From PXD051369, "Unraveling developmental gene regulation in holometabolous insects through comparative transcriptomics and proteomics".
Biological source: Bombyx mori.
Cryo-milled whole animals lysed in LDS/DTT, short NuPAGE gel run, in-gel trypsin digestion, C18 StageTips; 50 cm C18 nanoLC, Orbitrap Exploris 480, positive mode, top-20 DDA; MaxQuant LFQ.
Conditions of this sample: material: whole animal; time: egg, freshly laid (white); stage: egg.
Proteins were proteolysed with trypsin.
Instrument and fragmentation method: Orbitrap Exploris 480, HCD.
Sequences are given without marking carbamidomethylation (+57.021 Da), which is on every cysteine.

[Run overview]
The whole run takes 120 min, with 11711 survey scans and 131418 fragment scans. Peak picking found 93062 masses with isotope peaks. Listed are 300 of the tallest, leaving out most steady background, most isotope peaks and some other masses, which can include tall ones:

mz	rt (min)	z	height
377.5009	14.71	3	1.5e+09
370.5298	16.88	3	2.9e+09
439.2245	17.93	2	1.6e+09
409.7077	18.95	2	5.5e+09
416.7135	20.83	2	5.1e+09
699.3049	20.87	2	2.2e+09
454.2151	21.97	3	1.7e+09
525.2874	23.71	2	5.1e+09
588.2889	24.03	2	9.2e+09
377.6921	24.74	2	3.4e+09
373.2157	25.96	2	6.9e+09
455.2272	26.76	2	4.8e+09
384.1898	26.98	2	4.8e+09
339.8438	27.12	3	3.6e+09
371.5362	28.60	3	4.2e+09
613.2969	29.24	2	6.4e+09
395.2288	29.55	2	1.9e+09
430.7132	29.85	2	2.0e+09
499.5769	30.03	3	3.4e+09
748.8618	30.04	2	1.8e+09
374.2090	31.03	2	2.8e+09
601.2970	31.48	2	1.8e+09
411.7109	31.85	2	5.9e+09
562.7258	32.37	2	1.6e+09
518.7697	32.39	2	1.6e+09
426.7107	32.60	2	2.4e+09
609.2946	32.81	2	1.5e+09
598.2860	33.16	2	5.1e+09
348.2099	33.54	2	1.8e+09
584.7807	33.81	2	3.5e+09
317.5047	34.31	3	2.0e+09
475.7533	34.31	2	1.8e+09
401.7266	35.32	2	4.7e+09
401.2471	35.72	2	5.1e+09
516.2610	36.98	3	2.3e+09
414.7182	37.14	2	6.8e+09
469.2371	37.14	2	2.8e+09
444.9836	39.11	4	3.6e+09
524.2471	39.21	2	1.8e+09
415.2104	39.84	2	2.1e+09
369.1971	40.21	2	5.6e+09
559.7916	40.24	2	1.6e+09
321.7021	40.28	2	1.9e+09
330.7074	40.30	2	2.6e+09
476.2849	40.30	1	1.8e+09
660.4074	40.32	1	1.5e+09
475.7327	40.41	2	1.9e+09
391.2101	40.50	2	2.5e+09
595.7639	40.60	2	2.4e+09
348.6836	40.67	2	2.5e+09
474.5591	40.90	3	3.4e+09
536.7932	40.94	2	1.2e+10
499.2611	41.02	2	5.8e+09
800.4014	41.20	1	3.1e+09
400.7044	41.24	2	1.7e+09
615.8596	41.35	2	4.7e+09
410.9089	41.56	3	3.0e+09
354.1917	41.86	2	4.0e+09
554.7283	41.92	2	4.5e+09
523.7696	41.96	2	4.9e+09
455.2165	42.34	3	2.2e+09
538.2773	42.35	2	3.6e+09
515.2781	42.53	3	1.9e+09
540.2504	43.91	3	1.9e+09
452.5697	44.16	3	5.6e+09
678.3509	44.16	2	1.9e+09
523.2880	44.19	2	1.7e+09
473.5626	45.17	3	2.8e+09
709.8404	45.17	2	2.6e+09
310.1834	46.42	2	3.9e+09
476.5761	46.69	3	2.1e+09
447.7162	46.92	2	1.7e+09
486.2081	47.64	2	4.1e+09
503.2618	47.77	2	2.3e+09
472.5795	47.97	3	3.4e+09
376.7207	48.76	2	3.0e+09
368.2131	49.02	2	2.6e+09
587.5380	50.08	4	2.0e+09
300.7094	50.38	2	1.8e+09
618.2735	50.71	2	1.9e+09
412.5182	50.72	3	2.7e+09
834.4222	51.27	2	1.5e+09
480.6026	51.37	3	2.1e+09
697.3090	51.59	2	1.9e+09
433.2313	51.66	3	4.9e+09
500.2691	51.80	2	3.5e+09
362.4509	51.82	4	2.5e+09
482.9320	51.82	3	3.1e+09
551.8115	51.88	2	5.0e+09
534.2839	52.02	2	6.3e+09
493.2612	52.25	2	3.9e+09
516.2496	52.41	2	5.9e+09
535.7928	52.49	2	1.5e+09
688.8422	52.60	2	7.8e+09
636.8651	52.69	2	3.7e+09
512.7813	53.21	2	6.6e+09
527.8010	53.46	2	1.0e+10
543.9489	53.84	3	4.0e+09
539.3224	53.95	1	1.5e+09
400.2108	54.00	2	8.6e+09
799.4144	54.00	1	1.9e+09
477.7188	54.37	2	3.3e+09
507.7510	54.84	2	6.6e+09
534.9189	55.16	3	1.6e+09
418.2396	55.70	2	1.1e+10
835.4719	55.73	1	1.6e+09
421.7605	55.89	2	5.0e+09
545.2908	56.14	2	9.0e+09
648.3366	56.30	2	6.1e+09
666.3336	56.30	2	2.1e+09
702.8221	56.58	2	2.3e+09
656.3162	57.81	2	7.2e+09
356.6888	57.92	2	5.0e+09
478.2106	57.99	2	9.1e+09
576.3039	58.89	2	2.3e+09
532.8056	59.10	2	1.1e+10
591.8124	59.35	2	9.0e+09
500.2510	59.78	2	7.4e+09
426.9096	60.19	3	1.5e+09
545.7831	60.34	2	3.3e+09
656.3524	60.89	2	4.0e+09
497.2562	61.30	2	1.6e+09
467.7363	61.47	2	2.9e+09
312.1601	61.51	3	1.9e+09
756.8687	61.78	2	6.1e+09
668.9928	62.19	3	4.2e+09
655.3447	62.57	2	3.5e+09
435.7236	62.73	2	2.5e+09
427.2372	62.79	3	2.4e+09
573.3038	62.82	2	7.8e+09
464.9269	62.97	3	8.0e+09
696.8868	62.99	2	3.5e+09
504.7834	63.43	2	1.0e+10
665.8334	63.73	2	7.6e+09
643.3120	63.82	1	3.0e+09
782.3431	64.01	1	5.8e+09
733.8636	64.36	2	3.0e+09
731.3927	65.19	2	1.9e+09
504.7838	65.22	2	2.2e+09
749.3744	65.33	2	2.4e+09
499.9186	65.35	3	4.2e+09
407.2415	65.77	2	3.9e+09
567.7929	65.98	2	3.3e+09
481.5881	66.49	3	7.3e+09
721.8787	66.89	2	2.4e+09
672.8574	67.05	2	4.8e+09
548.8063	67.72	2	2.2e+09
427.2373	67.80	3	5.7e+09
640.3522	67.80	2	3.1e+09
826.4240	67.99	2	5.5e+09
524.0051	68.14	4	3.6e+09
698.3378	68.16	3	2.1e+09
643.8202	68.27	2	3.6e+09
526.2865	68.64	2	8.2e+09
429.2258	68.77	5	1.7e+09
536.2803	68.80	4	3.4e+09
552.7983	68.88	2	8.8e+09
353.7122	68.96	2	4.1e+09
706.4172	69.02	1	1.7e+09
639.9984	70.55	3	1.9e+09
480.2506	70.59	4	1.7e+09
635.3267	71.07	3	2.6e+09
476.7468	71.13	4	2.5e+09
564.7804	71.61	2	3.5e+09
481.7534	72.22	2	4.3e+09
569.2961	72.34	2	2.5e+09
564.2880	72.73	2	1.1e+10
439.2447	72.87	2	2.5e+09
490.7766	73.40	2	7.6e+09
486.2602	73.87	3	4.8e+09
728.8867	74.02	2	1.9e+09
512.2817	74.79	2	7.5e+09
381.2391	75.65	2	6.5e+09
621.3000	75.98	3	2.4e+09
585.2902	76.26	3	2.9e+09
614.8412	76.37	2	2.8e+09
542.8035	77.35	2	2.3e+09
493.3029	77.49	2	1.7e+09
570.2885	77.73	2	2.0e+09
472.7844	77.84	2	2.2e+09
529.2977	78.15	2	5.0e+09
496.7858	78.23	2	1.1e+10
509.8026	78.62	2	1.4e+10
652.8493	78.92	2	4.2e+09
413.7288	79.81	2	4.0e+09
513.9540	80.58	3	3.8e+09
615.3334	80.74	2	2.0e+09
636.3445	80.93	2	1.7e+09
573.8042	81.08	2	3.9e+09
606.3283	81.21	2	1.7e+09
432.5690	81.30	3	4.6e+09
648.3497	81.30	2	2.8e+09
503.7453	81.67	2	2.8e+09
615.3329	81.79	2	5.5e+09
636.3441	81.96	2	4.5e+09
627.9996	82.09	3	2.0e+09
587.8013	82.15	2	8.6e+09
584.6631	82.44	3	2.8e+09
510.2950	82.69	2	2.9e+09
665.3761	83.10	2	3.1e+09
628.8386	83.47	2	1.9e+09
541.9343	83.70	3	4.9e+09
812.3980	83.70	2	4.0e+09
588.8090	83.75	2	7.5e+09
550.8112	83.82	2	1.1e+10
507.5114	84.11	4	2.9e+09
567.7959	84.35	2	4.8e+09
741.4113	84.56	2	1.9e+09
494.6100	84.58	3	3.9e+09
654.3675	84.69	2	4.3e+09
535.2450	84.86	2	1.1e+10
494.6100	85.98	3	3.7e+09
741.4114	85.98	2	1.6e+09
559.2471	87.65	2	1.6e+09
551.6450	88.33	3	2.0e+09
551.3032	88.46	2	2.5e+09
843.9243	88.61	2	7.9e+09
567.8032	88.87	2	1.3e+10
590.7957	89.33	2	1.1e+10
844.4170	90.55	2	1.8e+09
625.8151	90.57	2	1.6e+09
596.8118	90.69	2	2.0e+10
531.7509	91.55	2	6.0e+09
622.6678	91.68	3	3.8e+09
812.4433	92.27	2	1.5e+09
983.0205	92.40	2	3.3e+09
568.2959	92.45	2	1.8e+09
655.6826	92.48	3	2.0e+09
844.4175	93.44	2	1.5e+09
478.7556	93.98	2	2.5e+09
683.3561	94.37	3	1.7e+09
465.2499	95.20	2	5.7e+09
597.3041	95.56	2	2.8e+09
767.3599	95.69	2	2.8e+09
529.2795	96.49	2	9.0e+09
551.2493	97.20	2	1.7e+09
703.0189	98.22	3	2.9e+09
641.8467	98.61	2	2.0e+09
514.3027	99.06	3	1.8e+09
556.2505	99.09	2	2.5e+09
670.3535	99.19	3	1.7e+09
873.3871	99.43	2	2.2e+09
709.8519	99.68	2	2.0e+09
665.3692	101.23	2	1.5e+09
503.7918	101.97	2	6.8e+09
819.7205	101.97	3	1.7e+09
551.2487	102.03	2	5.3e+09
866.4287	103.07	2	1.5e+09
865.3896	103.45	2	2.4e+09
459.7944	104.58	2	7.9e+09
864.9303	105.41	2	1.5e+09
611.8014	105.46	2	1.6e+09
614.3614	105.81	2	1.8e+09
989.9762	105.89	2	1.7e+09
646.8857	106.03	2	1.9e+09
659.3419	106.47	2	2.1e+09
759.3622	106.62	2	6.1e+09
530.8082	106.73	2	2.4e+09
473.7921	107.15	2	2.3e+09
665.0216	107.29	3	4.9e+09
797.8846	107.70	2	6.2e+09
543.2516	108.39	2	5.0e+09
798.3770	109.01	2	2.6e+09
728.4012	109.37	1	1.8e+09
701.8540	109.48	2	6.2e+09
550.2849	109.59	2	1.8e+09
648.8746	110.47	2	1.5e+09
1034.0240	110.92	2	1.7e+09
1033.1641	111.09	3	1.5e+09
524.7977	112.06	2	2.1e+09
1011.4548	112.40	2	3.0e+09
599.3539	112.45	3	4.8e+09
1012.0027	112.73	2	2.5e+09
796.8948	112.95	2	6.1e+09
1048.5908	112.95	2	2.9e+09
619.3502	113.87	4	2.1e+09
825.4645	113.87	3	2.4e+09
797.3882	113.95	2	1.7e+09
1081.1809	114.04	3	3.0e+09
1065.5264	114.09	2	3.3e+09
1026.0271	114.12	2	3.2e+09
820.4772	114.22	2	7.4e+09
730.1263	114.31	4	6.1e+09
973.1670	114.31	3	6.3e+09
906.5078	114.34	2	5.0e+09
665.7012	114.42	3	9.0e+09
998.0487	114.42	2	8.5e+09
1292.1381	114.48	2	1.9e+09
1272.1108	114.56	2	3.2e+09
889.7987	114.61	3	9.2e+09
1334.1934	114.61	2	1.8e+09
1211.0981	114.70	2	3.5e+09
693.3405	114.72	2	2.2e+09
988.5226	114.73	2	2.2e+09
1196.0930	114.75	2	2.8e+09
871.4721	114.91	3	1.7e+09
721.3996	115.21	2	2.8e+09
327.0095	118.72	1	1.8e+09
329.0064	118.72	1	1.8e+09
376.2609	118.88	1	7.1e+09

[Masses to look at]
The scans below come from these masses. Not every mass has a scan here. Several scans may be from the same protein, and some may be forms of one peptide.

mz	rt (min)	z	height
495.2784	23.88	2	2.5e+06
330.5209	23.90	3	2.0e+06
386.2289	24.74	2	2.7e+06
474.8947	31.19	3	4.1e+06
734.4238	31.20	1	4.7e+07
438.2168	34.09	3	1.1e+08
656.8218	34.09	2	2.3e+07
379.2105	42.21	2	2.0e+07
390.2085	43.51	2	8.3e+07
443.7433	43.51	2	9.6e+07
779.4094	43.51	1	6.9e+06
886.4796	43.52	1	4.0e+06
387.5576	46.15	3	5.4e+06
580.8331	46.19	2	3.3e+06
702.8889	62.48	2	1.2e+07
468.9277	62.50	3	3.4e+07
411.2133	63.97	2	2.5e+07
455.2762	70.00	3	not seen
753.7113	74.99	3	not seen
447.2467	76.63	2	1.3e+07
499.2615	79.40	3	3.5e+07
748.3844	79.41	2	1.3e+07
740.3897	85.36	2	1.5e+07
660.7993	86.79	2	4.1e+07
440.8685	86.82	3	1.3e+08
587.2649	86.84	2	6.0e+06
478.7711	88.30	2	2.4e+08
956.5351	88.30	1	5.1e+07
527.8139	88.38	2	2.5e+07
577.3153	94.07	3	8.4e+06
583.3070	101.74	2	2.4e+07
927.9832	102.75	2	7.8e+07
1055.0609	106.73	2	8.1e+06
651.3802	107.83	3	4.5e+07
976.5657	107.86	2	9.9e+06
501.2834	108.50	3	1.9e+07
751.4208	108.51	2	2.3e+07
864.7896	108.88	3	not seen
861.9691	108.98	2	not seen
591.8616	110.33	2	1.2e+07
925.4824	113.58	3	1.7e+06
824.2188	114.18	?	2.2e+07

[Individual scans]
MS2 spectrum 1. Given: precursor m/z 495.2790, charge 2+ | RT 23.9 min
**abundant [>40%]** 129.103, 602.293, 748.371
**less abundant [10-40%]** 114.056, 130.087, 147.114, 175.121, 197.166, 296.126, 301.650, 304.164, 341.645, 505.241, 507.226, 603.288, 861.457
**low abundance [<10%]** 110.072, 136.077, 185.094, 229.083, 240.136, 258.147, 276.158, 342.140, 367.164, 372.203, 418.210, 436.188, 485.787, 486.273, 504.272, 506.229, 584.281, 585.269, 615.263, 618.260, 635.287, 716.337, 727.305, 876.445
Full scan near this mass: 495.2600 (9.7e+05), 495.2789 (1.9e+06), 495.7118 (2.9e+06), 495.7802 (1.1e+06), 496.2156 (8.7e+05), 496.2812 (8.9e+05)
Fragment annotation:
  129.103 y1-H2O
  748.371 y6
  147.114 y1
  130.087 y1-NH3
  861.457 y7
  507.226 y4
  258.147 y2-H2O
  436.188 y3
  635.287 y5
  276.158 y2
  618.260 y5-NH3
  486.273 parent-H2O(2+)
Peptide candidates:
1. KILQACEK	99%
Source protein: Coatomer subunit alpha (100379186, A0A8R2M7A2)

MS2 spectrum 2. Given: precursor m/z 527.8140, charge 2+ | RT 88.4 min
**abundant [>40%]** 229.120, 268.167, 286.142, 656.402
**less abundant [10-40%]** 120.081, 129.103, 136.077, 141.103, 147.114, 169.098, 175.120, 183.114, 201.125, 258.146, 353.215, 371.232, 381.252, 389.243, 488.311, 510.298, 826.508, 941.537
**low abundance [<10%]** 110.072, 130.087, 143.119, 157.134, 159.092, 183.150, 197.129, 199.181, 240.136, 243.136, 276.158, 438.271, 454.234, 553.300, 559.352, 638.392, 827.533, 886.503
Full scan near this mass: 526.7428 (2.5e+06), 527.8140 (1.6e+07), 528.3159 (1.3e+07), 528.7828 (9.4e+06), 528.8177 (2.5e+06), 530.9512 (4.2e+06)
Fragment annotation:
  656.402 y6
  286.142 b3
  268.167 int. GLP
  229.120 b2
  201.125 a2
  389.243 y3
  169.098 int. PA
  941.537 y9
  826.508 y8
  371.232 y3-H2O
  129.103 y1-H2O
  510.298 int. PAVLE
  381.252 int. LPAV
  147.114 y1
  258.146 a3
  141.103 int. PA-CO
  488.311 y4
  276.158 y2
  638.392 y6-H2O
  130.087 y1-NH3
  243.136 int. LE
  559.352 y5
Peptide candidates:
1. IDGLPAVLEK	99%
Source protein: Chymotrypsin inhibitor CI-8A (Q967V9)

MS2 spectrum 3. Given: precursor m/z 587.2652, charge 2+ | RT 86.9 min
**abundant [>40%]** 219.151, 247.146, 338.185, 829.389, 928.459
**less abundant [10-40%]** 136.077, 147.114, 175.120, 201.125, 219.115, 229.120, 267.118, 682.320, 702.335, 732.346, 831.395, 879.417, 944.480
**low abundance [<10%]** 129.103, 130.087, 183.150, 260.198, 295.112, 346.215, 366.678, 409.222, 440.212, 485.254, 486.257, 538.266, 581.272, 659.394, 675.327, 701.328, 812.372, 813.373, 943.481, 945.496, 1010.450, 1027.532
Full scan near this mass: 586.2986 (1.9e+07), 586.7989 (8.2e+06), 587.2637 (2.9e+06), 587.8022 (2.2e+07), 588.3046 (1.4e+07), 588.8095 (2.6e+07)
Fragment annotation:
  136.077 imm. Y
  879.417 y7
  267.118 a2
  175.120 y1
  732.346 y6
  538.266 y4
  1010.450 y8
  675.327 y5
  440.212 y7(2+)
  295.112 b2
  409.222 y3
  366.678 y6(2+)
Peptide candidates:
1. YMFGHEFSR	99%
Source protein: Chymotrypsin inhibitor CI-8A (Q967V9)

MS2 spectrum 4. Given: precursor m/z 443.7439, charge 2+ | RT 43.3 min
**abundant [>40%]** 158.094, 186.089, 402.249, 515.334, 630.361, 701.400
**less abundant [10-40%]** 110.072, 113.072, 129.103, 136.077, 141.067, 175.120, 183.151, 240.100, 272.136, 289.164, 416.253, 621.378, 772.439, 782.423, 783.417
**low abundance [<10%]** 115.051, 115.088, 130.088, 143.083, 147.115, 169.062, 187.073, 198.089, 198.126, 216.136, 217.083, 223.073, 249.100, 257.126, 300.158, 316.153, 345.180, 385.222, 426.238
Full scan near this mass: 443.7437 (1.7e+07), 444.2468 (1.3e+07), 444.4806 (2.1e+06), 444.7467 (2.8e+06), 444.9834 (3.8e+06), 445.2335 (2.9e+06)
Fragment annotation:
  158.094 a2
  701.400 y6
  630.361 y5
  186.089 b2
  515.334 y4
  402.249 y3
  175.120 y1
  272.136 y2-NH3
  289.164 y2
  772.439 y7
  240.100 b3-NH3
  257.126 b3
  115.088 int. AA-CO
  169.062 b2-NH3
  143.083 int. AA
  385.222 y3-NH3
  300.158 int. ADI
  187.073 int. AD
Peptide candidates:
1. NAADIINR	99%
Source protein: Chymotrypsin inhibitor CI-8A (Q967V9)

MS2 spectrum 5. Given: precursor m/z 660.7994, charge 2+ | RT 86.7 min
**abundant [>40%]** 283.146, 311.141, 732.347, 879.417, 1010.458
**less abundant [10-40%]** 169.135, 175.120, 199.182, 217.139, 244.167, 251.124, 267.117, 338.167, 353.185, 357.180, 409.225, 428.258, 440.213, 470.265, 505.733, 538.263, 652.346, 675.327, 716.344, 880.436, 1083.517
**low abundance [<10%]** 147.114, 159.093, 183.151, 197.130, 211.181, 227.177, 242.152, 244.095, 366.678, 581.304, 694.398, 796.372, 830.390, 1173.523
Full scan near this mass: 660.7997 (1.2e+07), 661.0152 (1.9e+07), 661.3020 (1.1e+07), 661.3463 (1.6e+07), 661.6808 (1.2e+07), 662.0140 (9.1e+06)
Compared with scan 3, the neutral mass is about 147.07 Da heavier. The peaks in common include that scan's y3, y4, y5, y6, y6(2+), y7, y7(2+) and y8.
Fragment annotation:
  283.146 a2
  879.417 y7
  1010.458 y8
  732.347 y6
  311.141 b2
  175.120 y1
  538.263 y4
  675.327 y5
  440.213 y7(2+)
  409.225 y3
  338.167 y5(2+)
  505.733 y8(2+)
  1173.523 y9
  366.678 y6(2+)
Peptide candidates:
1. FYMFGHEFSR	99%
Source protein: Chymotrypsin inhibitor CI-8A (Q967V9)

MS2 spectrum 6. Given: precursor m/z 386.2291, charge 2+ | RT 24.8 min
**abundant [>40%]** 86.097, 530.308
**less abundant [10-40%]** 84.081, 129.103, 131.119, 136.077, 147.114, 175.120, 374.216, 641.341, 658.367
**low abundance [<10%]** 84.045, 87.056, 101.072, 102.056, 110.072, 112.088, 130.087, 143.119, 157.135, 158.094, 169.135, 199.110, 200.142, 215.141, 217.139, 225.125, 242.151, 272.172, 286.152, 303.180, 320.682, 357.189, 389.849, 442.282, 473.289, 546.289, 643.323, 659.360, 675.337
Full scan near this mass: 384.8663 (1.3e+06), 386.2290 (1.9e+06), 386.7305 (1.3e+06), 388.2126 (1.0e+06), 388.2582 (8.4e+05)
Fragment annotation:
  86.097 imm. L/I
  530.308 y5
  175.120 y1
  641.341 y6-NH3
  658.367 y6
  374.216 y3
  242.151 b2
  225.125 b2-NH3
  84.045 imm. Q-NH3
  112.088 imm. R-NH3
  357.189 y3-NH3
  286.152 y2-NH3
  101.072 imm. Q
  303.180 y2
  158.094 y1-NH3
  473.289 y4
Peptide candidates:
1. LQGVAQR	99%
Source protein: Coatomer subunit alpha (100379186, A0A8R2M7A2)

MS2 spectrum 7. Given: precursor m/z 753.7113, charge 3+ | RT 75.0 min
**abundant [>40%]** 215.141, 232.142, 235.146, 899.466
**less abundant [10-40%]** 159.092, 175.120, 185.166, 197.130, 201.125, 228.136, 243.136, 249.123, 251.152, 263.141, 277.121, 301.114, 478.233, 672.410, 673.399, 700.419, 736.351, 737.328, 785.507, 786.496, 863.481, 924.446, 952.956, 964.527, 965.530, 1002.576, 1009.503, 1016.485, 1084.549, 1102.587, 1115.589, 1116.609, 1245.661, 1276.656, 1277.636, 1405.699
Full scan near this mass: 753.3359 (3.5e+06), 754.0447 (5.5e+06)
Fragment annotation:
  215.141 a2
  243.136 b2
  175.120 y1
  228.136 int. LGG
  965.530 y8 13C
  964.527 y8
  700.419 y6
  863.481 y7
Peptide candidates:
1. EILGGGEAQESSHTYGLLNQR	90%
Source protein: Chymotrypsin inhibitor CI-8A (Q967V9)

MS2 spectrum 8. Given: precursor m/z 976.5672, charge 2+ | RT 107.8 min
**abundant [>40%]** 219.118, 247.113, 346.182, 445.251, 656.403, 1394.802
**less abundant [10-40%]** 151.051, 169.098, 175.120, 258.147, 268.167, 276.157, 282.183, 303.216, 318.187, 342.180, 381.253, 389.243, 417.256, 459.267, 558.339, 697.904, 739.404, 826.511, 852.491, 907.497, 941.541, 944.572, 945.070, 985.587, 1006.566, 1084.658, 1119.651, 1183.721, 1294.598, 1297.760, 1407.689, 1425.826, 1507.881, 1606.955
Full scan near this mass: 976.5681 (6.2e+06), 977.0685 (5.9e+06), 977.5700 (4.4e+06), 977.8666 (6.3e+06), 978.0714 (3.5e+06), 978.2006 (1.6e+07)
Compared with scan 2, the neutral mass is about 897.51 Da heavier. Shared peaks include that scan's y2, y3, y6, y8 and y9.
Fragment annotation:
  346.182 b3
  1394.802 y13
  656.403 y6
  445.251 b4
  247.113 b2
  219.118 a2
  381.253 b4-CH4SO
  282.183 b3-CH4SO
  945.070 parent-CH4SO(2+) 13C
  389.243 y3
  1507.881 y14
  826.511 y8
  944.572 parent-CH4SO(2+)
  1119.651 b11-CH4SO
  276.157 y2
  417.256 a4
  268.167 int. GLP
  258.147 y2-H2O
  169.098 int. PA
  941.541 y9
  558.339 b5
  697.904 y13(2+)
  318.187 a3
  1606.955 y15
Peptide candidates:
1. M[+15.9949]VVVLPDKIDGLPAVLEK	99%
Source protein: Chymotrypsin inhibitor CI-8A (Q967V9)

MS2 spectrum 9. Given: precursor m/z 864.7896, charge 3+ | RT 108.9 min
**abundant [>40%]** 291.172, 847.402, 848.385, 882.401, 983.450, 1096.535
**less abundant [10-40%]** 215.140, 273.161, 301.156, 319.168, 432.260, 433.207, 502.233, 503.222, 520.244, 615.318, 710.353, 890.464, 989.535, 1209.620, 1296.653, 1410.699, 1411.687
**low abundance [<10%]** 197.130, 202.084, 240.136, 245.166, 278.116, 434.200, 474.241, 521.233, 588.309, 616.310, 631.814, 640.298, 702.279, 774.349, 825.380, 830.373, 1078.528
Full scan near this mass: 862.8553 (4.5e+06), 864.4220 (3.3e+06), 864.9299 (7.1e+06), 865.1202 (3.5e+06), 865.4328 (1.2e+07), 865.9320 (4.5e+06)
Fragment annotation:
  215.140 a2
  890.464 y9
  989.535 y10
Peptide candidates:
1. EIPAANEVQHTLSNVVGTADSIAQK	60%
Source protein: AP complex subunit beta (A0A8R1WL72), if the peptide is right

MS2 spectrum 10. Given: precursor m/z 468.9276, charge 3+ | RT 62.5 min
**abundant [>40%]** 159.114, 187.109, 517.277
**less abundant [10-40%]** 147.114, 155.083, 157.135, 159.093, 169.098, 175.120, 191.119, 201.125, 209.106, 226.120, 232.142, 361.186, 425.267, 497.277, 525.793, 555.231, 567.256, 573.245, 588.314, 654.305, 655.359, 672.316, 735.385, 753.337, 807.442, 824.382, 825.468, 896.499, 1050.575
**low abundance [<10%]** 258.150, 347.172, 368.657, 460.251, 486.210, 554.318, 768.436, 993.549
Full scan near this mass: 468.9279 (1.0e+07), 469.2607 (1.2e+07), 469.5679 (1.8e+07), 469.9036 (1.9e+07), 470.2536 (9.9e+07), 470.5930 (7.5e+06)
Fragment annotation:
  159.114 a2
  187.109 b2
  517.277 y10-NH3(2+)
  175.120 y1
  825.468 y7
  155.083 int. PG
  1050.575 y10
  655.359 y5
  896.499 y8
  807.442 y7-H2O
  169.098 b2-H2O
  497.277 y9(2+)
  226.120 int. APG
  525.793 y10(2+)
  425.267 y3
  993.549 y9
  258.150 b3
  768.436 y6
  554.318 y4
Peptide candidates:
1. SVAPGPAGLTEHLR	99%
Source protein: Coatomer subunit alpha (100379186, A0A8R2M7A2)

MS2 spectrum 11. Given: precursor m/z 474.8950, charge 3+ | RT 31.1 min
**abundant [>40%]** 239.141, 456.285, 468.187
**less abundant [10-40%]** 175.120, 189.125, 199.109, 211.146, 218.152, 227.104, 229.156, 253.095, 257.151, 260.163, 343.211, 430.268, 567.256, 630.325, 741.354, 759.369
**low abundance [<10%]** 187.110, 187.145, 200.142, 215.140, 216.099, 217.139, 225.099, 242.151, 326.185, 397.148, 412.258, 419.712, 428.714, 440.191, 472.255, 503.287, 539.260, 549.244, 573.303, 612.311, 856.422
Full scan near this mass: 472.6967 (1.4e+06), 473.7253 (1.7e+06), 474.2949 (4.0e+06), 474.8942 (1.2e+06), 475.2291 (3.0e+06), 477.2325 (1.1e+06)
Fragment annotation:
  468.187 b5
  630.325 y6
  567.256 b6
  343.211 y3
  253.095 b2
  175.120 y1
  759.369 y7
  199.109 int. PE-CO
  227.104 int. PE
  741.354 y7-H2O
  326.185 y3-NH3
  216.099 int. SGA
  856.422 y8
  472.255 y4
  440.191 a5
  397.148 b4
  539.260 a6
  428.714 y8(2+)
  612.311 y6-H2O
  549.244 b6-H2O
  573.303 y5
  419.712 y8-H2O(2+)
  225.099 a2
Peptide candidates:
1. DHSGAVPEGTEPAR	99%
Source protein: Coatomer subunit alpha (100379186, A0A8R2M7A2)

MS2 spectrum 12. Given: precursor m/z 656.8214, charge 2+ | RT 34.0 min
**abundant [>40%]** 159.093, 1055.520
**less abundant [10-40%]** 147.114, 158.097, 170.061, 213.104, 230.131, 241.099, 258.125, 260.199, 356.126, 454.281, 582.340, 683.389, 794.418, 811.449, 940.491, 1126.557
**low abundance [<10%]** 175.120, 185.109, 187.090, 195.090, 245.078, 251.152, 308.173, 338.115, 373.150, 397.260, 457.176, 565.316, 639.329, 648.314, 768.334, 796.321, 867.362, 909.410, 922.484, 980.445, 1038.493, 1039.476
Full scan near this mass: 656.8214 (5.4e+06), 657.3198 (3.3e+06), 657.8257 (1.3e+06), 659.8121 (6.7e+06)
Fragment annotation:
  159.093 imm. W
  1055.520 y9
  230.131 a2
  1126.557 y10
  683.389 y6
  454.281 y4
  258.125 b2
  940.491 y8
  147.114 y1
  811.449 y7
  794.418 y7-NH3
  582.340 y5
  260.199 y2
  373.150 b3
  397.260 y3
  1038.493 y9-NH3
  245.078 int. DE
  922.484 y8-H2O
  251.152 int. HI
  195.090 int. GH
  648.314 parent-NH3(2+)
  565.316 y5-NH3
  308.173 int. GHI
Peptide candidates:
1. WADEQTQGHIK	99%
Source protein: Chymotrypsin inhibitor CI-8A (Q967V9)

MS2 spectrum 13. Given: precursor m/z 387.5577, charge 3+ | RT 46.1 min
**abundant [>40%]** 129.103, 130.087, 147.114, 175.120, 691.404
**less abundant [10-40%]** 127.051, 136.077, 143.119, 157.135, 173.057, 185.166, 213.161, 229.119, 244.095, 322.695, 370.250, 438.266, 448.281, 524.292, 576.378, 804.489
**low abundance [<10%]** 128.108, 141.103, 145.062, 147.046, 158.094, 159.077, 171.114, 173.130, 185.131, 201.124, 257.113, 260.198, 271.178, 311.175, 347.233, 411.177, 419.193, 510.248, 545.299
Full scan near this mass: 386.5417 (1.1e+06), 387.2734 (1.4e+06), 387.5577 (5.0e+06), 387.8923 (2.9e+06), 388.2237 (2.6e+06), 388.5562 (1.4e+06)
Fragment annotation:
  129.103 y1-H2O
  147.114 y1
  691.404 y6
  130.087 y1-NH3
  244.095 int. GDA
  804.489 y7
  448.281 y4
  143.119 a2
  524.292 y10(2+)
  576.378 y5
  438.266 y8(2+)
  260.198 y2
  171.114 b2
  347.233 y3
Peptide candidates:
1. LGDAIDKTSLK	99%
Source protein: Chymotrypsin inhibitor CI-8A (Q967V9)

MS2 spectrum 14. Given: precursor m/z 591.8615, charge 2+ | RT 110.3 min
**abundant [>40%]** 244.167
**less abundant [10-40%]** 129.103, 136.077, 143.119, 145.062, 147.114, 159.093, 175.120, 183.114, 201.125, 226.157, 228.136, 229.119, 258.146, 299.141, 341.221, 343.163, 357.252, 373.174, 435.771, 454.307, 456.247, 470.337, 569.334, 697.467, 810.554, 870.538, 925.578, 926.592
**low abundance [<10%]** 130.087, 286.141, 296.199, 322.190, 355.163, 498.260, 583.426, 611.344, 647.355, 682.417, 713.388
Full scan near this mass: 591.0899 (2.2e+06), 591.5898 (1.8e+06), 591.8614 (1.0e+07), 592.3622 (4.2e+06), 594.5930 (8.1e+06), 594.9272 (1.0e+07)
Fragment annotation:
  244.167 y2
  357.252 y3
  925.578 y8
  341.221 int. LNI
  456.247 int. LDLN
  147.114 y1
  201.125 int. LD-CO
  373.174 b4
  697.467 y6
  129.103 y1-H2O
  228.136 int. LN
  810.554 y7
  145.062 b2
  343.163 int. DLN
  229.119 int. LD
  258.146 b3
  226.157 y2-H2O
  454.307 int. LNII
  470.337 y4
  713.388 b7
  286.141 int. GLD
  130.087 y1-NH3
  583.426 y5
  355.163 b4-H2O
Peptide candidates:
1. SGLDLNIILPK	99%
Source protein: Chymotrypsin inhibitor CI-8A (Q967V9)

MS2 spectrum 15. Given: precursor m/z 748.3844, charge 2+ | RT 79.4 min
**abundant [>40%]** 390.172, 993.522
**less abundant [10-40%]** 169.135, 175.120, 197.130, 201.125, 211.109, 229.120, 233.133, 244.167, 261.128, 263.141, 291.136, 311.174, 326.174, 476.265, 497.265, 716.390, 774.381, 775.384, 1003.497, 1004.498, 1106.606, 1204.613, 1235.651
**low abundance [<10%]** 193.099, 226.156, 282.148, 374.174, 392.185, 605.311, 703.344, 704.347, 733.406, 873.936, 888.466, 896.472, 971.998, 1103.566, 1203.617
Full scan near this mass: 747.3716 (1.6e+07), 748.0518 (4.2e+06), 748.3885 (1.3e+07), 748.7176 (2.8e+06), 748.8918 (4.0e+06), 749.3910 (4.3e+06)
Fragment annotation:
  993.522 y8
  390.172 b3
  233.133 a2
  261.128 b2
  476.265 y4
  1235.651 y10
  1106.606 y9
  197.130 b2-CH4SO
  326.174 b3-CH4SO
  497.265 y8(2+)
  1003.497 b8-NH3
  716.390 parent-CH4SO(2+)
  175.120 y1
  733.406 y6
  896.472 y7
  605.311 y5
Peptide candidates:
1. M[+15.9949]IELPYKEPGFR	90%
Source protein: Chymotrypsin inhibitor CI-8A (Q967V9)

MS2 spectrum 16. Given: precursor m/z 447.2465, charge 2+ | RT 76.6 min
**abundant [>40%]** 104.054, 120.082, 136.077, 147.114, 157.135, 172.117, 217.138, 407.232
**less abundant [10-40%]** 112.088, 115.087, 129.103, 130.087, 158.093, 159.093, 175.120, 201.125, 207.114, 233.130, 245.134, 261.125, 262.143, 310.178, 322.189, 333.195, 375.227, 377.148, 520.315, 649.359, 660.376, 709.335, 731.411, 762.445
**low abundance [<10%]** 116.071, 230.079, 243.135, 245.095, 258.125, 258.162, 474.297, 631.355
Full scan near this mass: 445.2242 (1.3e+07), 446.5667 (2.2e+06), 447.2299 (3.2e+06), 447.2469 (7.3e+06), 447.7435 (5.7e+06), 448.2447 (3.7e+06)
Fragment annotation:
  217.138 a2
  136.077 imm. Y
  407.232 y3
  104.054 imm. M
  147.114 y1
  129.103 y1-H2O
  649.359 y5
  233.130 int. PY-CO
  310.178 y2
  130.087 y1-NH3
  261.125 int. PY
  520.315 y4
  762.445 y6
  245.134 b2
  243.135 int. IE
  631.355 y5-H2O
Peptide candidates:
1. MIELPYK	99%
Source protein: Chymotrypsin inhibitor CI-8A (Q967V9)

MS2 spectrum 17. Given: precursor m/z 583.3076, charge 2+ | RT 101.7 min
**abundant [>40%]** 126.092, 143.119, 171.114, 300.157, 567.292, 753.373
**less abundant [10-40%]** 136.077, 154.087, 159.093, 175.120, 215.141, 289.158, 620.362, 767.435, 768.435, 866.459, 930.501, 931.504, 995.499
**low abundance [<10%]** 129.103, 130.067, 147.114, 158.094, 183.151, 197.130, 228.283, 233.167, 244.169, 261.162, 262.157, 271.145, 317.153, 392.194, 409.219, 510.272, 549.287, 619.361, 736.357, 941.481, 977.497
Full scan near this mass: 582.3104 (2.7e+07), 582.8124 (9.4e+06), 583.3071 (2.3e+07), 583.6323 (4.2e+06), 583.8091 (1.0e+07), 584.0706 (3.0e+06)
Fragment annotation:
  753.373 y6
  143.119 a2
  171.114 b2
  567.292 y5
  300.157 b3
  866.459 y7
  175.120 y1
  159.093 imm. W
  995.499 y8
  510.272 y4
  409.219 y3
  977.497 y8-H2O
  392.194 y3-NH3
  549.287 y5-H2O
  158.094 y1-NH3
Peptide candidates:
1. GLEIWGTFSR	99%
Source protein: AP complex subunit beta (A0A8R1WL72)

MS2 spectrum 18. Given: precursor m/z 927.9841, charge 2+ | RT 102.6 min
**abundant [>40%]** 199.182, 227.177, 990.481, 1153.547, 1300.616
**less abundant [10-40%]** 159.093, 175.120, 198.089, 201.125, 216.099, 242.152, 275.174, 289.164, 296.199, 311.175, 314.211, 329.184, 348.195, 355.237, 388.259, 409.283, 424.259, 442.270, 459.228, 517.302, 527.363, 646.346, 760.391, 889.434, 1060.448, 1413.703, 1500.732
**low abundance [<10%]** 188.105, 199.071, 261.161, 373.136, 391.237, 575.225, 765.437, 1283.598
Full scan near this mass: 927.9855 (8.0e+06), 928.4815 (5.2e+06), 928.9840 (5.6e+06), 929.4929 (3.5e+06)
Fragment annotation:
  1300.616 y11
  1153.547 y10
  990.481 y9
  199.182 a2
  227.177 b2
  311.175 int. LQS-H2O
  388.259 y4
  1500.732 y13
  424.259 b4-H2O
  242.152 int. LQ
  216.099 int. QS
  198.089 int. QS-H2O
  275.174 y3
  329.184 int. LQS
  355.237 b3
  760.391 y7
  889.434 y8
  442.270 b4
  517.302 y5
  1413.703 y12
  348.195 int. SLF
  646.346 y6
  201.125 y2-NH3
  1283.598 y11-NH3
  373.136 int. ENE
  188.105 int. QS-CO
  261.161 int. LF
Peptide candidates:
1. LLQSLFYTENEELGAK	99%
Source protein: Chymotrypsin inhibitor CI-8A (Q967V9)

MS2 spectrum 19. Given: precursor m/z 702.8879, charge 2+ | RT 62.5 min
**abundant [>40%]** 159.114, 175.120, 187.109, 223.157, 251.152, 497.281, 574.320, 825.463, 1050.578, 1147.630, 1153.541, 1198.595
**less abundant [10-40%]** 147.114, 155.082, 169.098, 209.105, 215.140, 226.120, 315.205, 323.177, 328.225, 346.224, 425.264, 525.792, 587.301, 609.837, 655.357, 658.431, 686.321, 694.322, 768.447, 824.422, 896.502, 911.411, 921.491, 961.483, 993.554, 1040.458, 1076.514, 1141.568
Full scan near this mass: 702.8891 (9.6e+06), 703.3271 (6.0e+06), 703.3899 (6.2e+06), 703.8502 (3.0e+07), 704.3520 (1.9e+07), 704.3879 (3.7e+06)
Same neutral mass as scan 10, at another charge and at about the same time. The peaks in common include scan 10's y5, y6, y7, y8, y9, y9(2+), y10 and y10(2+).
Fragment annotation:
  574.320 y11(2+)
  251.152 int. HL
  1147.630 y11
  497.281 y9(2+)
  187.109 b2
  223.157 int. HL-CO
  825.463 y7
  1050.578 y10
  175.120 y1
  159.114 a2
  655.357 y5
  993.554 y9
  525.792 y10(2+)
  896.502 y8
  155.082 int. PG
  226.120 int. APG
  609.837 y12(2+)
  425.264 y3
  169.098 b2-H2O
  215.140 int. LT
  768.447 y6
Peptide candidates:
1. SVAPGPAGLTEHLR	99%
Source protein: Coatomer subunit alpha (100379186, A0A8R2M7A2)

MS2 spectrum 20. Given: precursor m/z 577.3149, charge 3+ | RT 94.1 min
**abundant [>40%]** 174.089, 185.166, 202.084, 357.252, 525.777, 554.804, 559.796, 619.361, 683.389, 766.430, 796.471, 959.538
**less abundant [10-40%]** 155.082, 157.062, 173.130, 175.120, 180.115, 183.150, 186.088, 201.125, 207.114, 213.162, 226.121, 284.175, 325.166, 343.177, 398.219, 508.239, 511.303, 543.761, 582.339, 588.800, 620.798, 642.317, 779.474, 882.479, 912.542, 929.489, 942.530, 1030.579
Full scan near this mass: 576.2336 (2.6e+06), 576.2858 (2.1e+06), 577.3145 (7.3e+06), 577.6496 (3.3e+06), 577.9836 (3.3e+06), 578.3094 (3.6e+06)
Fragment annotation:
  683.389 y6
  796.471 y7
  202.084 b2
  174.089 a2
  959.538 y8
  582.339 y5
  398.219 y3
  1030.579 y9
  284.175 y2
  511.303 y4
Peptide candidates:
1. NSGQLSLAYLTAINHK	99%
Source protein: Coatomer subunit alpha (100379186, A0A8R2M7A2)

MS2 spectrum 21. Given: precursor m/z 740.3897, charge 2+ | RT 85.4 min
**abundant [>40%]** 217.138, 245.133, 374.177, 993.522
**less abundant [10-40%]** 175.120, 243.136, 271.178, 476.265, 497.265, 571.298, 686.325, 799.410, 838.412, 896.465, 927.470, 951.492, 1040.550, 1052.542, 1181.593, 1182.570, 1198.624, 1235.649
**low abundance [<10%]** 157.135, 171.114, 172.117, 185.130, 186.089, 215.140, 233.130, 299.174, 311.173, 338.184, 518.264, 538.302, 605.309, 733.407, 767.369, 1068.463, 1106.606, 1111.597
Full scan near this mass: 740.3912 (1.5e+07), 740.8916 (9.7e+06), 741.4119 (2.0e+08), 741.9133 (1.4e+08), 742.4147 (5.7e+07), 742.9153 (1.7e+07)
Relative to scan 15, the neutral mass is about 15.99 Da lighter. Shared peaks include that scan's y4, y5, y6, y7, y8, y8(2+), y9 and y10. Shifted by that mass: scan 15's b2 to 245.133, b3 to 374.177.
Fragment annotation:
  993.522 y8
  217.138 a2
  374.177 b3
  245.133 b2
  476.265 y4
  1235.649 y10
  175.120 y1
  497.265 y8(2+)
  243.136 int. IE
  896.465 y7
  733.407 y6
  1106.606 y9
  215.140 int. IE-CO
  605.309 y5
  518.264 int. PYKE
Peptide candidates:
1. MIELPYKEPGFR	99%
Source protein: Chymotrypsin inhibitor CI-8A (Q967V9)

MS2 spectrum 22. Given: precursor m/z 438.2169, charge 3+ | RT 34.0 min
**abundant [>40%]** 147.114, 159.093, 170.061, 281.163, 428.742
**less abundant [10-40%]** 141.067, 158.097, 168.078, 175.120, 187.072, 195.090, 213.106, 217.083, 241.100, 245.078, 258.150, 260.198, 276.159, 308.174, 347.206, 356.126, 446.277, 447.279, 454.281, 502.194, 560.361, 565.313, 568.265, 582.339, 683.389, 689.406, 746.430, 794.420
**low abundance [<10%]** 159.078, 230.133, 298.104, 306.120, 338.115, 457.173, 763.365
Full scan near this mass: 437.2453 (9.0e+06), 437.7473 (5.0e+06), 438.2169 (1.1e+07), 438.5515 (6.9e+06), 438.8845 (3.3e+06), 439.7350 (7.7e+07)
The same neutral mass as scan 12, at another charge and at about the same time. The peaks in common include that scan's y1, y2, y4, y5 and y6.
Fragment annotation:
  159.093 imm. W
  147.114 y1
  454.281 y4
  683.389 y6
  565.313 y5-NH3
  260.198 y2
  582.339 y5
  308.174 int. GHI
  502.194 b4
  794.420 y7-NH3
  230.133 a2
Peptide candidates:
1. WADEQTQGHIK	99%
Source protein: Chymotrypsin inhibitor CI-8A (Q967V9)

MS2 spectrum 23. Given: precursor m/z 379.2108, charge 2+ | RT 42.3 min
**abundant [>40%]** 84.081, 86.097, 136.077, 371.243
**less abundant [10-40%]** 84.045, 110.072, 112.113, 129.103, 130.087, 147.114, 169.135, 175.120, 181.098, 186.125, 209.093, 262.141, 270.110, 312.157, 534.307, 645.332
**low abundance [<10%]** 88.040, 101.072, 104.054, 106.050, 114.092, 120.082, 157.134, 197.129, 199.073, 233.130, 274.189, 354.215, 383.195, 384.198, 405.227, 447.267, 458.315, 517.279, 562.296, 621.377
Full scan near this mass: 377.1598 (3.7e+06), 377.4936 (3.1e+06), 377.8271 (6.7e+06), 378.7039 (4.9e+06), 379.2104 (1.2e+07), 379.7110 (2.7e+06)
Fragment annotation:
  86.097 imm. L/I
  84.081 imm. K-NH3
  129.103 y1-H2O
  147.114 y1
  130.087 y1-NH3
  169.135 a2
  312.157 b3
  112.113 a1
  262.141 y2
  197.129 b2
  88.040 imm. D
  383.195 b4
Peptide candidates:
1. [+26.0157]-LGDAIDK	75%
Source protein: Chymotrypsin inhibitor CI-8A (Q967V9), if the peptide is right

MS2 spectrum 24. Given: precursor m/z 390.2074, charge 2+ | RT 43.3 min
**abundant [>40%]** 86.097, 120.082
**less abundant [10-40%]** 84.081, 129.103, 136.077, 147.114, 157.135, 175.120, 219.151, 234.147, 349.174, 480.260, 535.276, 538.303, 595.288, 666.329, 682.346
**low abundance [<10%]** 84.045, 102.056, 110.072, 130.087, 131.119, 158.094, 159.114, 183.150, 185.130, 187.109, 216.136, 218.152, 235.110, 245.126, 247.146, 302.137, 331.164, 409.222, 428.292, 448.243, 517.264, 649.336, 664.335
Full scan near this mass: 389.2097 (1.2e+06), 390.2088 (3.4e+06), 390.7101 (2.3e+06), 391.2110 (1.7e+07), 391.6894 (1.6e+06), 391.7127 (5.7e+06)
Fragment annotation:
  86.097 imm. L/I
  120.082 imm. F
  595.288 y5
  666.329 y6
  157.135 a2
  480.260 y4
  175.120 y1
  185.130 b2
  235.110 int. FS
  245.126 y2-NH3
  409.222 y3
  158.094 y1-NH3
Peptide candidates:
1. LADAFSR	99%
Source protein: Chymotrypsin inhibitor CI-8A (Q967V9)

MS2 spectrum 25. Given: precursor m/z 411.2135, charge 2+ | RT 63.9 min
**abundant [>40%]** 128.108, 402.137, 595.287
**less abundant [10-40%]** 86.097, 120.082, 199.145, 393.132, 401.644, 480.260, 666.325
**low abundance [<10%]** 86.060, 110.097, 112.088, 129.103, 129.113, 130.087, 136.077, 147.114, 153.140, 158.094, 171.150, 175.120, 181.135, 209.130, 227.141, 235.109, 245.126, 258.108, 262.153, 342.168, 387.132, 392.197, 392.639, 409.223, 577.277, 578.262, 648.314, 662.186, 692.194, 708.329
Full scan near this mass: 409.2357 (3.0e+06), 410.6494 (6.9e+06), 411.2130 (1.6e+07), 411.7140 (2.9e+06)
Compared with scan 24, this peptide measures about 42.01 Da heavier. Recurring here: scan 24's y1, y3, y4, y5 and y6. Shifted by that mass: that scan's b2 to 227.141.
Fragment annotation:
  128.108 a1
  595.287 y5
  86.097 imm. L/I
  480.260 y4
  666.325 y6
  199.145 a2
  120.082 imm. F
  175.120 y1
  245.126 y2-NH3
  409.223 y3
  129.113 imm. R
  262.153 y2
  227.141 b2
  392.197 y3-NH3
  342.168 b3
  209.130 b2-H2O
  578.262 y5-NH3
  158.094 y1-NH3
  258.108 int. ADA
  235.109 int. FS
  648.314 y6-H2O
  112.088 imm. R-NH3
  577.277 y5-H2O
Peptide candidates:
1. [+42.0106]-LADAFSR	80%
Source protein: Chymotrypsin inhibitor CI-8A (Q967V9), if the peptide is right

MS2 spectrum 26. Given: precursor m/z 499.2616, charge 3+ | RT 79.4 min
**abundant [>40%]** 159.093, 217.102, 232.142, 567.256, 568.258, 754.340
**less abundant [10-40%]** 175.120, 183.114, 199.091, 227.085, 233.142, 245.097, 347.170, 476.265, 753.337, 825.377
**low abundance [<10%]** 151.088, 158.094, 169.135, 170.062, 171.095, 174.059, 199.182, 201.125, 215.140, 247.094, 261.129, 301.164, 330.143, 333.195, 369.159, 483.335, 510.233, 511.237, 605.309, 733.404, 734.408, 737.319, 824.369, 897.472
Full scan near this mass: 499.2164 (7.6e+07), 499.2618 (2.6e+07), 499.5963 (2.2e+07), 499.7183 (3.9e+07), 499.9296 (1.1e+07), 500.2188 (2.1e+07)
The same neutral mass as scan 15, at another charge and at about the same time. The peaks in common include scan 15's b2, y1, y4, y5 and y6.
Fragment annotation:
  476.265 y4
  175.120 y1
  158.094 y1-NH3
  605.309 y5
  261.129 b2
  733.404 y6
Peptide candidates:
1. M[+15.9949]IELPYKEPGFR	90%
Source protein: Chymotrypsin inhibitor CI-8A (Q967V9)

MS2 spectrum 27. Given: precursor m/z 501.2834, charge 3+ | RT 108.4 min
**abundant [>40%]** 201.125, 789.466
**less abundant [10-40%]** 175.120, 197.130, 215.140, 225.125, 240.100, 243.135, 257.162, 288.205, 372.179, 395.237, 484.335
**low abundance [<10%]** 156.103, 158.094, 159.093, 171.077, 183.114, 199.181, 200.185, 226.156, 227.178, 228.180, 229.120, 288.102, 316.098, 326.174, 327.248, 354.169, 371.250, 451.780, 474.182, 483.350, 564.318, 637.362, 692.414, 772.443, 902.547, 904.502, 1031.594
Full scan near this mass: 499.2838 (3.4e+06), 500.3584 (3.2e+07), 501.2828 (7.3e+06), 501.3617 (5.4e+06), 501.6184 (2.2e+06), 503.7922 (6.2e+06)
Fragment annotation:
  201.125 a2
  789.466 y6
  175.120 y1
  215.140 int. IE-CO
  243.135 int. IE
  372.179 int. ELE
  288.205 y2
  395.237 y6(2+)
  225.125 int. IE-H2O
  564.318 y4
  229.120 b2
  354.169 int. ELE-H2O
  902.547 y7
  1031.594 y8
  226.156 int. PK
  692.414 y5
  158.094 y1-NH3
  451.780 y7(2+)
  637.362 y10(2+)
  772.443 y6-NH3
Peptide candidates:
1. DIELEIPKFEIR	99%
Source protein: Chymotrypsin inhibitor CI-8A (Q967V9)

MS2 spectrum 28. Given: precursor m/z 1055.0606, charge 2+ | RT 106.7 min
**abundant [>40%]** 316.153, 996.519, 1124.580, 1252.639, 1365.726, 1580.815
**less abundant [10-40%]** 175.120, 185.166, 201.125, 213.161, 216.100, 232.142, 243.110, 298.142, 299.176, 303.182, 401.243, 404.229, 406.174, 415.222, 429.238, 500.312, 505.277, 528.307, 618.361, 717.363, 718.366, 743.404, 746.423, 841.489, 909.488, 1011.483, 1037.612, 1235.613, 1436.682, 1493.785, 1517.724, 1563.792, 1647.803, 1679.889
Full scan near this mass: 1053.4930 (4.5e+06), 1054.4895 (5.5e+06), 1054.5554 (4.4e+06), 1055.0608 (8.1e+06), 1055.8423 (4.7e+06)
Fragment annotation:
  1580.815 y14
  316.153 b3
  1252.639 y11
  1365.726 y12
  1124.580 y10
  996.519 y9
  401.243 a4
  175.120 y1
  429.238 b4
  505.277 y5
  415.222 int. SDLV
  232.142 y2
  909.488 y8
  1493.785 y13
  404.229 y4
  618.361 y6
  746.423 y7
  298.142 b3-H2O
  216.100 int. SQ
  528.307 b5
  213.161 int. LV
  1679.889 y15
  201.125 b2
  1563.792 y14-NH3
  303.182 y3
  1235.613 y11-NH3
  185.166 int. LV-CO
  500.312 a5
  743.404 b7
Peptide candidates:
1. LSDLVSQLQQSYQLTTAGR with an M+1 precursor	99%
Source protein: Coatomer subunit alpha (100379186, A0A8R2M7A2)

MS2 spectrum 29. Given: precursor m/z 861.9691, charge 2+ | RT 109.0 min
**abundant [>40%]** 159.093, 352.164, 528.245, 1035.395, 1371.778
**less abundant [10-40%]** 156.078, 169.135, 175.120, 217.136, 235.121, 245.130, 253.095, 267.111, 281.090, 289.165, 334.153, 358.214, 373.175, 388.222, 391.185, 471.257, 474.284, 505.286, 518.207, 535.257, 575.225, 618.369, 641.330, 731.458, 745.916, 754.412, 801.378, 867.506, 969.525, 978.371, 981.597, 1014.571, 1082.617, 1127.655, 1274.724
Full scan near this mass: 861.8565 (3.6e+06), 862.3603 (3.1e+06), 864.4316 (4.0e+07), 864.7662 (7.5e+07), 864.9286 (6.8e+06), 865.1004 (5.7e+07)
Fragment annotation:
  352.164 b3
  1371.778 y11
  528.245 y4
  641.330 y5
  334.153 b3-H2O
  1014.571 y8
  731.458 int. PFLFLI
  253.095 int. DH
  618.369 int. PFLFL
  745.916 y12-H2O(2+)
  245.130 int. PF
  969.525 b8
  1127.655 y9
  235.121 int. HP
  754.412 y6
  1274.724 y10
  373.175 y3-H2O
  1082.617 b9
  391.185 y3
  867.506 y7
  358.214 int. PFL
  267.111 int. HE
  217.136 int. PF-CO
  505.286 int. PFLF
Peptide candidates:
1. VDHPFLFLILHEDK	99%
Source protein: Chymotrypsin inhibitor CI-8A (Q967V9)

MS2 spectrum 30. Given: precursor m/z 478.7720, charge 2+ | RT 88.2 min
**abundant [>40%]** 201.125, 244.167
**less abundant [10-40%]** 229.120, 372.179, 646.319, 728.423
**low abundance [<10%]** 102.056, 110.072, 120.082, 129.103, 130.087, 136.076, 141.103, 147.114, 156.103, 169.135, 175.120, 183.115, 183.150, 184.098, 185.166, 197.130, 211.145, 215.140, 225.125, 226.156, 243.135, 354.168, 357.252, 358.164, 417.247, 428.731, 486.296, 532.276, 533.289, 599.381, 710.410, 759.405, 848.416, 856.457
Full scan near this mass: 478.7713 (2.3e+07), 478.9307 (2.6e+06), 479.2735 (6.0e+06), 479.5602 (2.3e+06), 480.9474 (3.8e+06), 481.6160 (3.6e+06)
Relative to scan 27, this peptide measures about 545.30 Da lighter. The peaks in common include that scan's b2. Moved by the same mass: that scan's y5 to 147.114 (y1 here), y6 to 244.167 (y2 here), y7 to 357.252 (y3 here), y8 to 486.296 (y4 here).
Fragment annotation:
  201.125 a2
  244.167 y2
  728.423 y6
  372.179 int. ELE
  229.120 b2
  183.150 int. IP-CO
  243.135 int. IE
  147.114 y1
  599.381 y5
  226.156 y2-H2O
  129.103 y1-H2O
  357.252 y3
  102.056 imm. E
  354.168 int. ELE-H2O
  215.140 int. IE-CO
  225.125 int. IE-H2O
  358.164 b3
  710.410 y6-H2O
  211.145 int. IP
  486.296 y4
  130.087 y1-NH3
Peptide candidates:
1. DIELEIPK	99%
Source protein: Chymotrypsin inhibitor CI-8A (Q967V9)

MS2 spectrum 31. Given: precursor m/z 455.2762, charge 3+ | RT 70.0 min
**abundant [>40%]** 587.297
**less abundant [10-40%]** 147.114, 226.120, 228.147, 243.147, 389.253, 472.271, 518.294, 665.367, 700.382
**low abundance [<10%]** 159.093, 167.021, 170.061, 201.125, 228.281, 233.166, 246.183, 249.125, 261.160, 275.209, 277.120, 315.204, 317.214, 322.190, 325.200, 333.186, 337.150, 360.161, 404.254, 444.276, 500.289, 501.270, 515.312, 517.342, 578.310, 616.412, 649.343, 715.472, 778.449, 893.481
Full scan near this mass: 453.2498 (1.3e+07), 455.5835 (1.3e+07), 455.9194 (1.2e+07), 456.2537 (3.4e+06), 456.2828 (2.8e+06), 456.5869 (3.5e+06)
Fragment annotation:
  472.271 b10-NH3(2+)
  147.114 y1
  578.310 b6
  649.343 b7
  517.342 y5
  404.254 y4
  616.412 y6
  317.214 y3
  246.183 y2
  715.472 y7
  322.190 b3
Peptide candidates:
1. LAHANAAVVLSAVK	99%
Source protein: AP complex subunit beta (A0A8R1WL72)
Probably mixed in: RAPFDLFENKK/3 at m/z 455.58, with b2 228.147, y2 275.209, b3 325.200, y3 389.253, y4 518.294, b5 587.297, y5 665.367, b6 700.382, y6 778.449, y7 893.481

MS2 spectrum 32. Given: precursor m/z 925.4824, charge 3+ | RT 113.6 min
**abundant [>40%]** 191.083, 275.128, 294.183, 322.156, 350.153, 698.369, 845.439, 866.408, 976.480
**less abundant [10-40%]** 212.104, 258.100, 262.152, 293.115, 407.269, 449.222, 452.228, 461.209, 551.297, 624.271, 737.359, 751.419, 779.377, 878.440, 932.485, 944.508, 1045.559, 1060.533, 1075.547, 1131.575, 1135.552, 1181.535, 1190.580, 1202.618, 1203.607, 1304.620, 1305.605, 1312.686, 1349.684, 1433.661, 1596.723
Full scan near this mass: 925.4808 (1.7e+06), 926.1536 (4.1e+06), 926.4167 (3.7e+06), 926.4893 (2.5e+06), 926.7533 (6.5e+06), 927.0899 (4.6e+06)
Fragment annotation:
  350.153 b2
  845.439 y16(2+)
  294.183 y2
  322.156 a2
  449.222 b3
  1202.618 y12
  944.508 y18(2+)
  751.419 y7
  1060.533 y10
  1131.575 y11
  1349.684 y13
  1312.686 b11
  407.269 y3
Peptide candidates:
1. YWVLTSHPTLNLFAAGHDGGMVLFK	99%
Source protein: Coatomer subunit alpha (100379186, A0A8R2M7A2)

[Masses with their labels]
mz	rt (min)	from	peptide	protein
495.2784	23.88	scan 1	KILQACEK	Coatomer subunit alpha (A0A8R2M7A2)
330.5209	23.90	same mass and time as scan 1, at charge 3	KILQACEK	Coatomer subunit alpha (A0A8R2M7A2)
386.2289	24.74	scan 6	LQGVAQR	Coatomer subunit alpha (A0A8R2M7A2)
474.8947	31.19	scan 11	DHSGAVPEGTEPAR	Coatomer subunit alpha (A0A8R2M7A2)
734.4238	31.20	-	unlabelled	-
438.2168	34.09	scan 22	WADEQTQGHIK	Chymotrypsin inhibitor CI-8A (Q967V9)
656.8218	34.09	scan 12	WADEQTQGHIK	Chymotrypsin inhibitor CI-8A (Q967V9)
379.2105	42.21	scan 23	[+26.0157]-LGDAIDK (uncertain)	Chymotrypsin inhibitor CI-8A (Q967V9), if the peptide is right
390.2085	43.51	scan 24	LADAFSR	Chymotrypsin inhibitor CI-8A (Q967V9)
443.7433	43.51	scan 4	NAADIINR	Chymotrypsin inhibitor CI-8A (Q967V9)
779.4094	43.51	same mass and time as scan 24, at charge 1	LADAFSR	Chymotrypsin inhibitor CI-8A (Q967V9)
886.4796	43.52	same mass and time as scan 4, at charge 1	NAADIINR	Chymotrypsin inhibitor CI-8A (Q967V9)
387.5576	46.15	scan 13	LGDAIDKTSLK	Chymotrypsin inhibitor CI-8A (Q967V9)
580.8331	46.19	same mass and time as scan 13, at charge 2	LGDAIDKTSLK	Chymotrypsin inhibitor CI-8A (Q967V9)
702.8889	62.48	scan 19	SVAPGPAGLTEHLR	Coatomer subunit alpha (A0A8R2M7A2)
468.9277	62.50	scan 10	SVAPGPAGLTEHLR	Coatomer subunit alpha (A0A8R2M7A2)
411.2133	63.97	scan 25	[+42.0106]-LADAFSR (uncertain)	Chymotrypsin inhibitor CI-8A (Q967V9), if the peptide is right
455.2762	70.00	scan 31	LAHANAAVVLSAVK	AP complex subunit beta (A0A8R1WL72)
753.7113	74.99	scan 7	EILGGGEAQESSHTYGLLNQR	Chymotrypsin inhibitor CI-8A (Q967V9)
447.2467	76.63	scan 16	MIELPYK	Chymotrypsin inhibitor CI-8A (Q967V9)
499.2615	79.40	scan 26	M[+15.9949]IELPYKEPGFR	Chymotrypsin inhibitor CI-8A (Q967V9)
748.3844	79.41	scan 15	M[+15.9949]IELPYKEPGFR	Chymotrypsin inhibitor CI-8A (Q967V9)
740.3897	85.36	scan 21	MIELPYKEPGFR	Chymotrypsin inhibitor CI-8A (Q967V9)
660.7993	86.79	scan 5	FYMFGHEFSR	Chymotrypsin inhibitor CI-8A (Q967V9)
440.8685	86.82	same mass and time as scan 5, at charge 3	FYMFGHEFSR	Chymotrypsin inhibitor CI-8A (Q967V9)
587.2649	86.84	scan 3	YMFGHEFSR	Chymotrypsin inhibitor CI-8A (Q967V9)
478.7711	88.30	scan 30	DIELEIPK	Chymotrypsin inhibitor CI-8A (Q967V9)
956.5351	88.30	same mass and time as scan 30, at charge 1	DIELEIPK	Chymotrypsin inhibitor CI-8A (Q967V9)
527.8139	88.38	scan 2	IDGLPAVLEK	Chymotrypsin inhibitor CI-8A (Q967V9)
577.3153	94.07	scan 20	NSGQLSLAYLTAINHK	Coatomer subunit alpha (A0A8R2M7A2)
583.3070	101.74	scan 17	GLEIWGTFSR	AP complex subunit beta (A0A8R1WL72)
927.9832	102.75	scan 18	LLQSLFYTENEELGAK	Chymotrypsin inhibitor CI-8A (Q967V9)
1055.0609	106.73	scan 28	LSDLVSQLQQSYQLTTAGR with an M+1 precursor	Coatomer subunit alpha (A0A8R2M7A2)
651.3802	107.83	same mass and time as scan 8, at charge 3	M[+15.9949]VVVLPDKIDGLPAVLEK	Chymotrypsin inhibitor CI-8A (Q967V9)
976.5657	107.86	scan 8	M[+15.9949]VVVLPDKIDGLPAVLEK	Chymotrypsin inhibitor CI-8A (Q967V9)
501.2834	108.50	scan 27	DIELEIPKFEIR	Chymotrypsin inhibitor CI-8A (Q967V9)
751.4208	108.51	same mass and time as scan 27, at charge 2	DIELEIPKFEIR	Chymotrypsin inhibitor CI-8A (Q967V9)
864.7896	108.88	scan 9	EIPAANEVQHTLSNVVGTADSIAQK (uncertain)	AP complex subunit beta (A0A8R1WL72), if the peptide is right
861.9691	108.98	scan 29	VDHPFLFLILHEDK	Chymotrypsin inhibitor CI-8A (Q967V9)
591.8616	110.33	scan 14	SGLDLNIILPK	Chymotrypsin inhibitor CI-8A (Q967V9)
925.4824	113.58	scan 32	YWVLTSHPTLNLFAAGHDGGMVLFK	Coatomer subunit alpha (A0A8R2M7A2)
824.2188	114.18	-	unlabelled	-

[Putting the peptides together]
- Scans 1, 6, 10, 11, 19, 20, 28 and 32: 7 peptides of Coatomer subunit alpha (100379186, A0A8R2M7A2). These scans cover residues 171-184, 301-325, 405-418, 764-779, 1013-1031, 1039-1045 and 1153-1160 of its 1235 residues.
- Scans 2, 3, 4, 5, 7, 8, 12, 13, 14, 15, 16, 18, 21, 22, 24, 26, 27, 29 and 30: 16 peptides of Chymotrypsin inhibitor CI-8A (Q967V9). These scans cover residues 17-26, 29-39, 81-101, 124-130, 149-167, 222-267, 286-308 and 373-386 of its 395 residues. Scans 23 and 25 may belong here too.
- Scans 17 and 31: 2 peptides of AP complex subunit beta (A0A8R1WL72). These scans cover residues 249-262 and 700-709 of its 914 residues. Scan 9 may belong here too.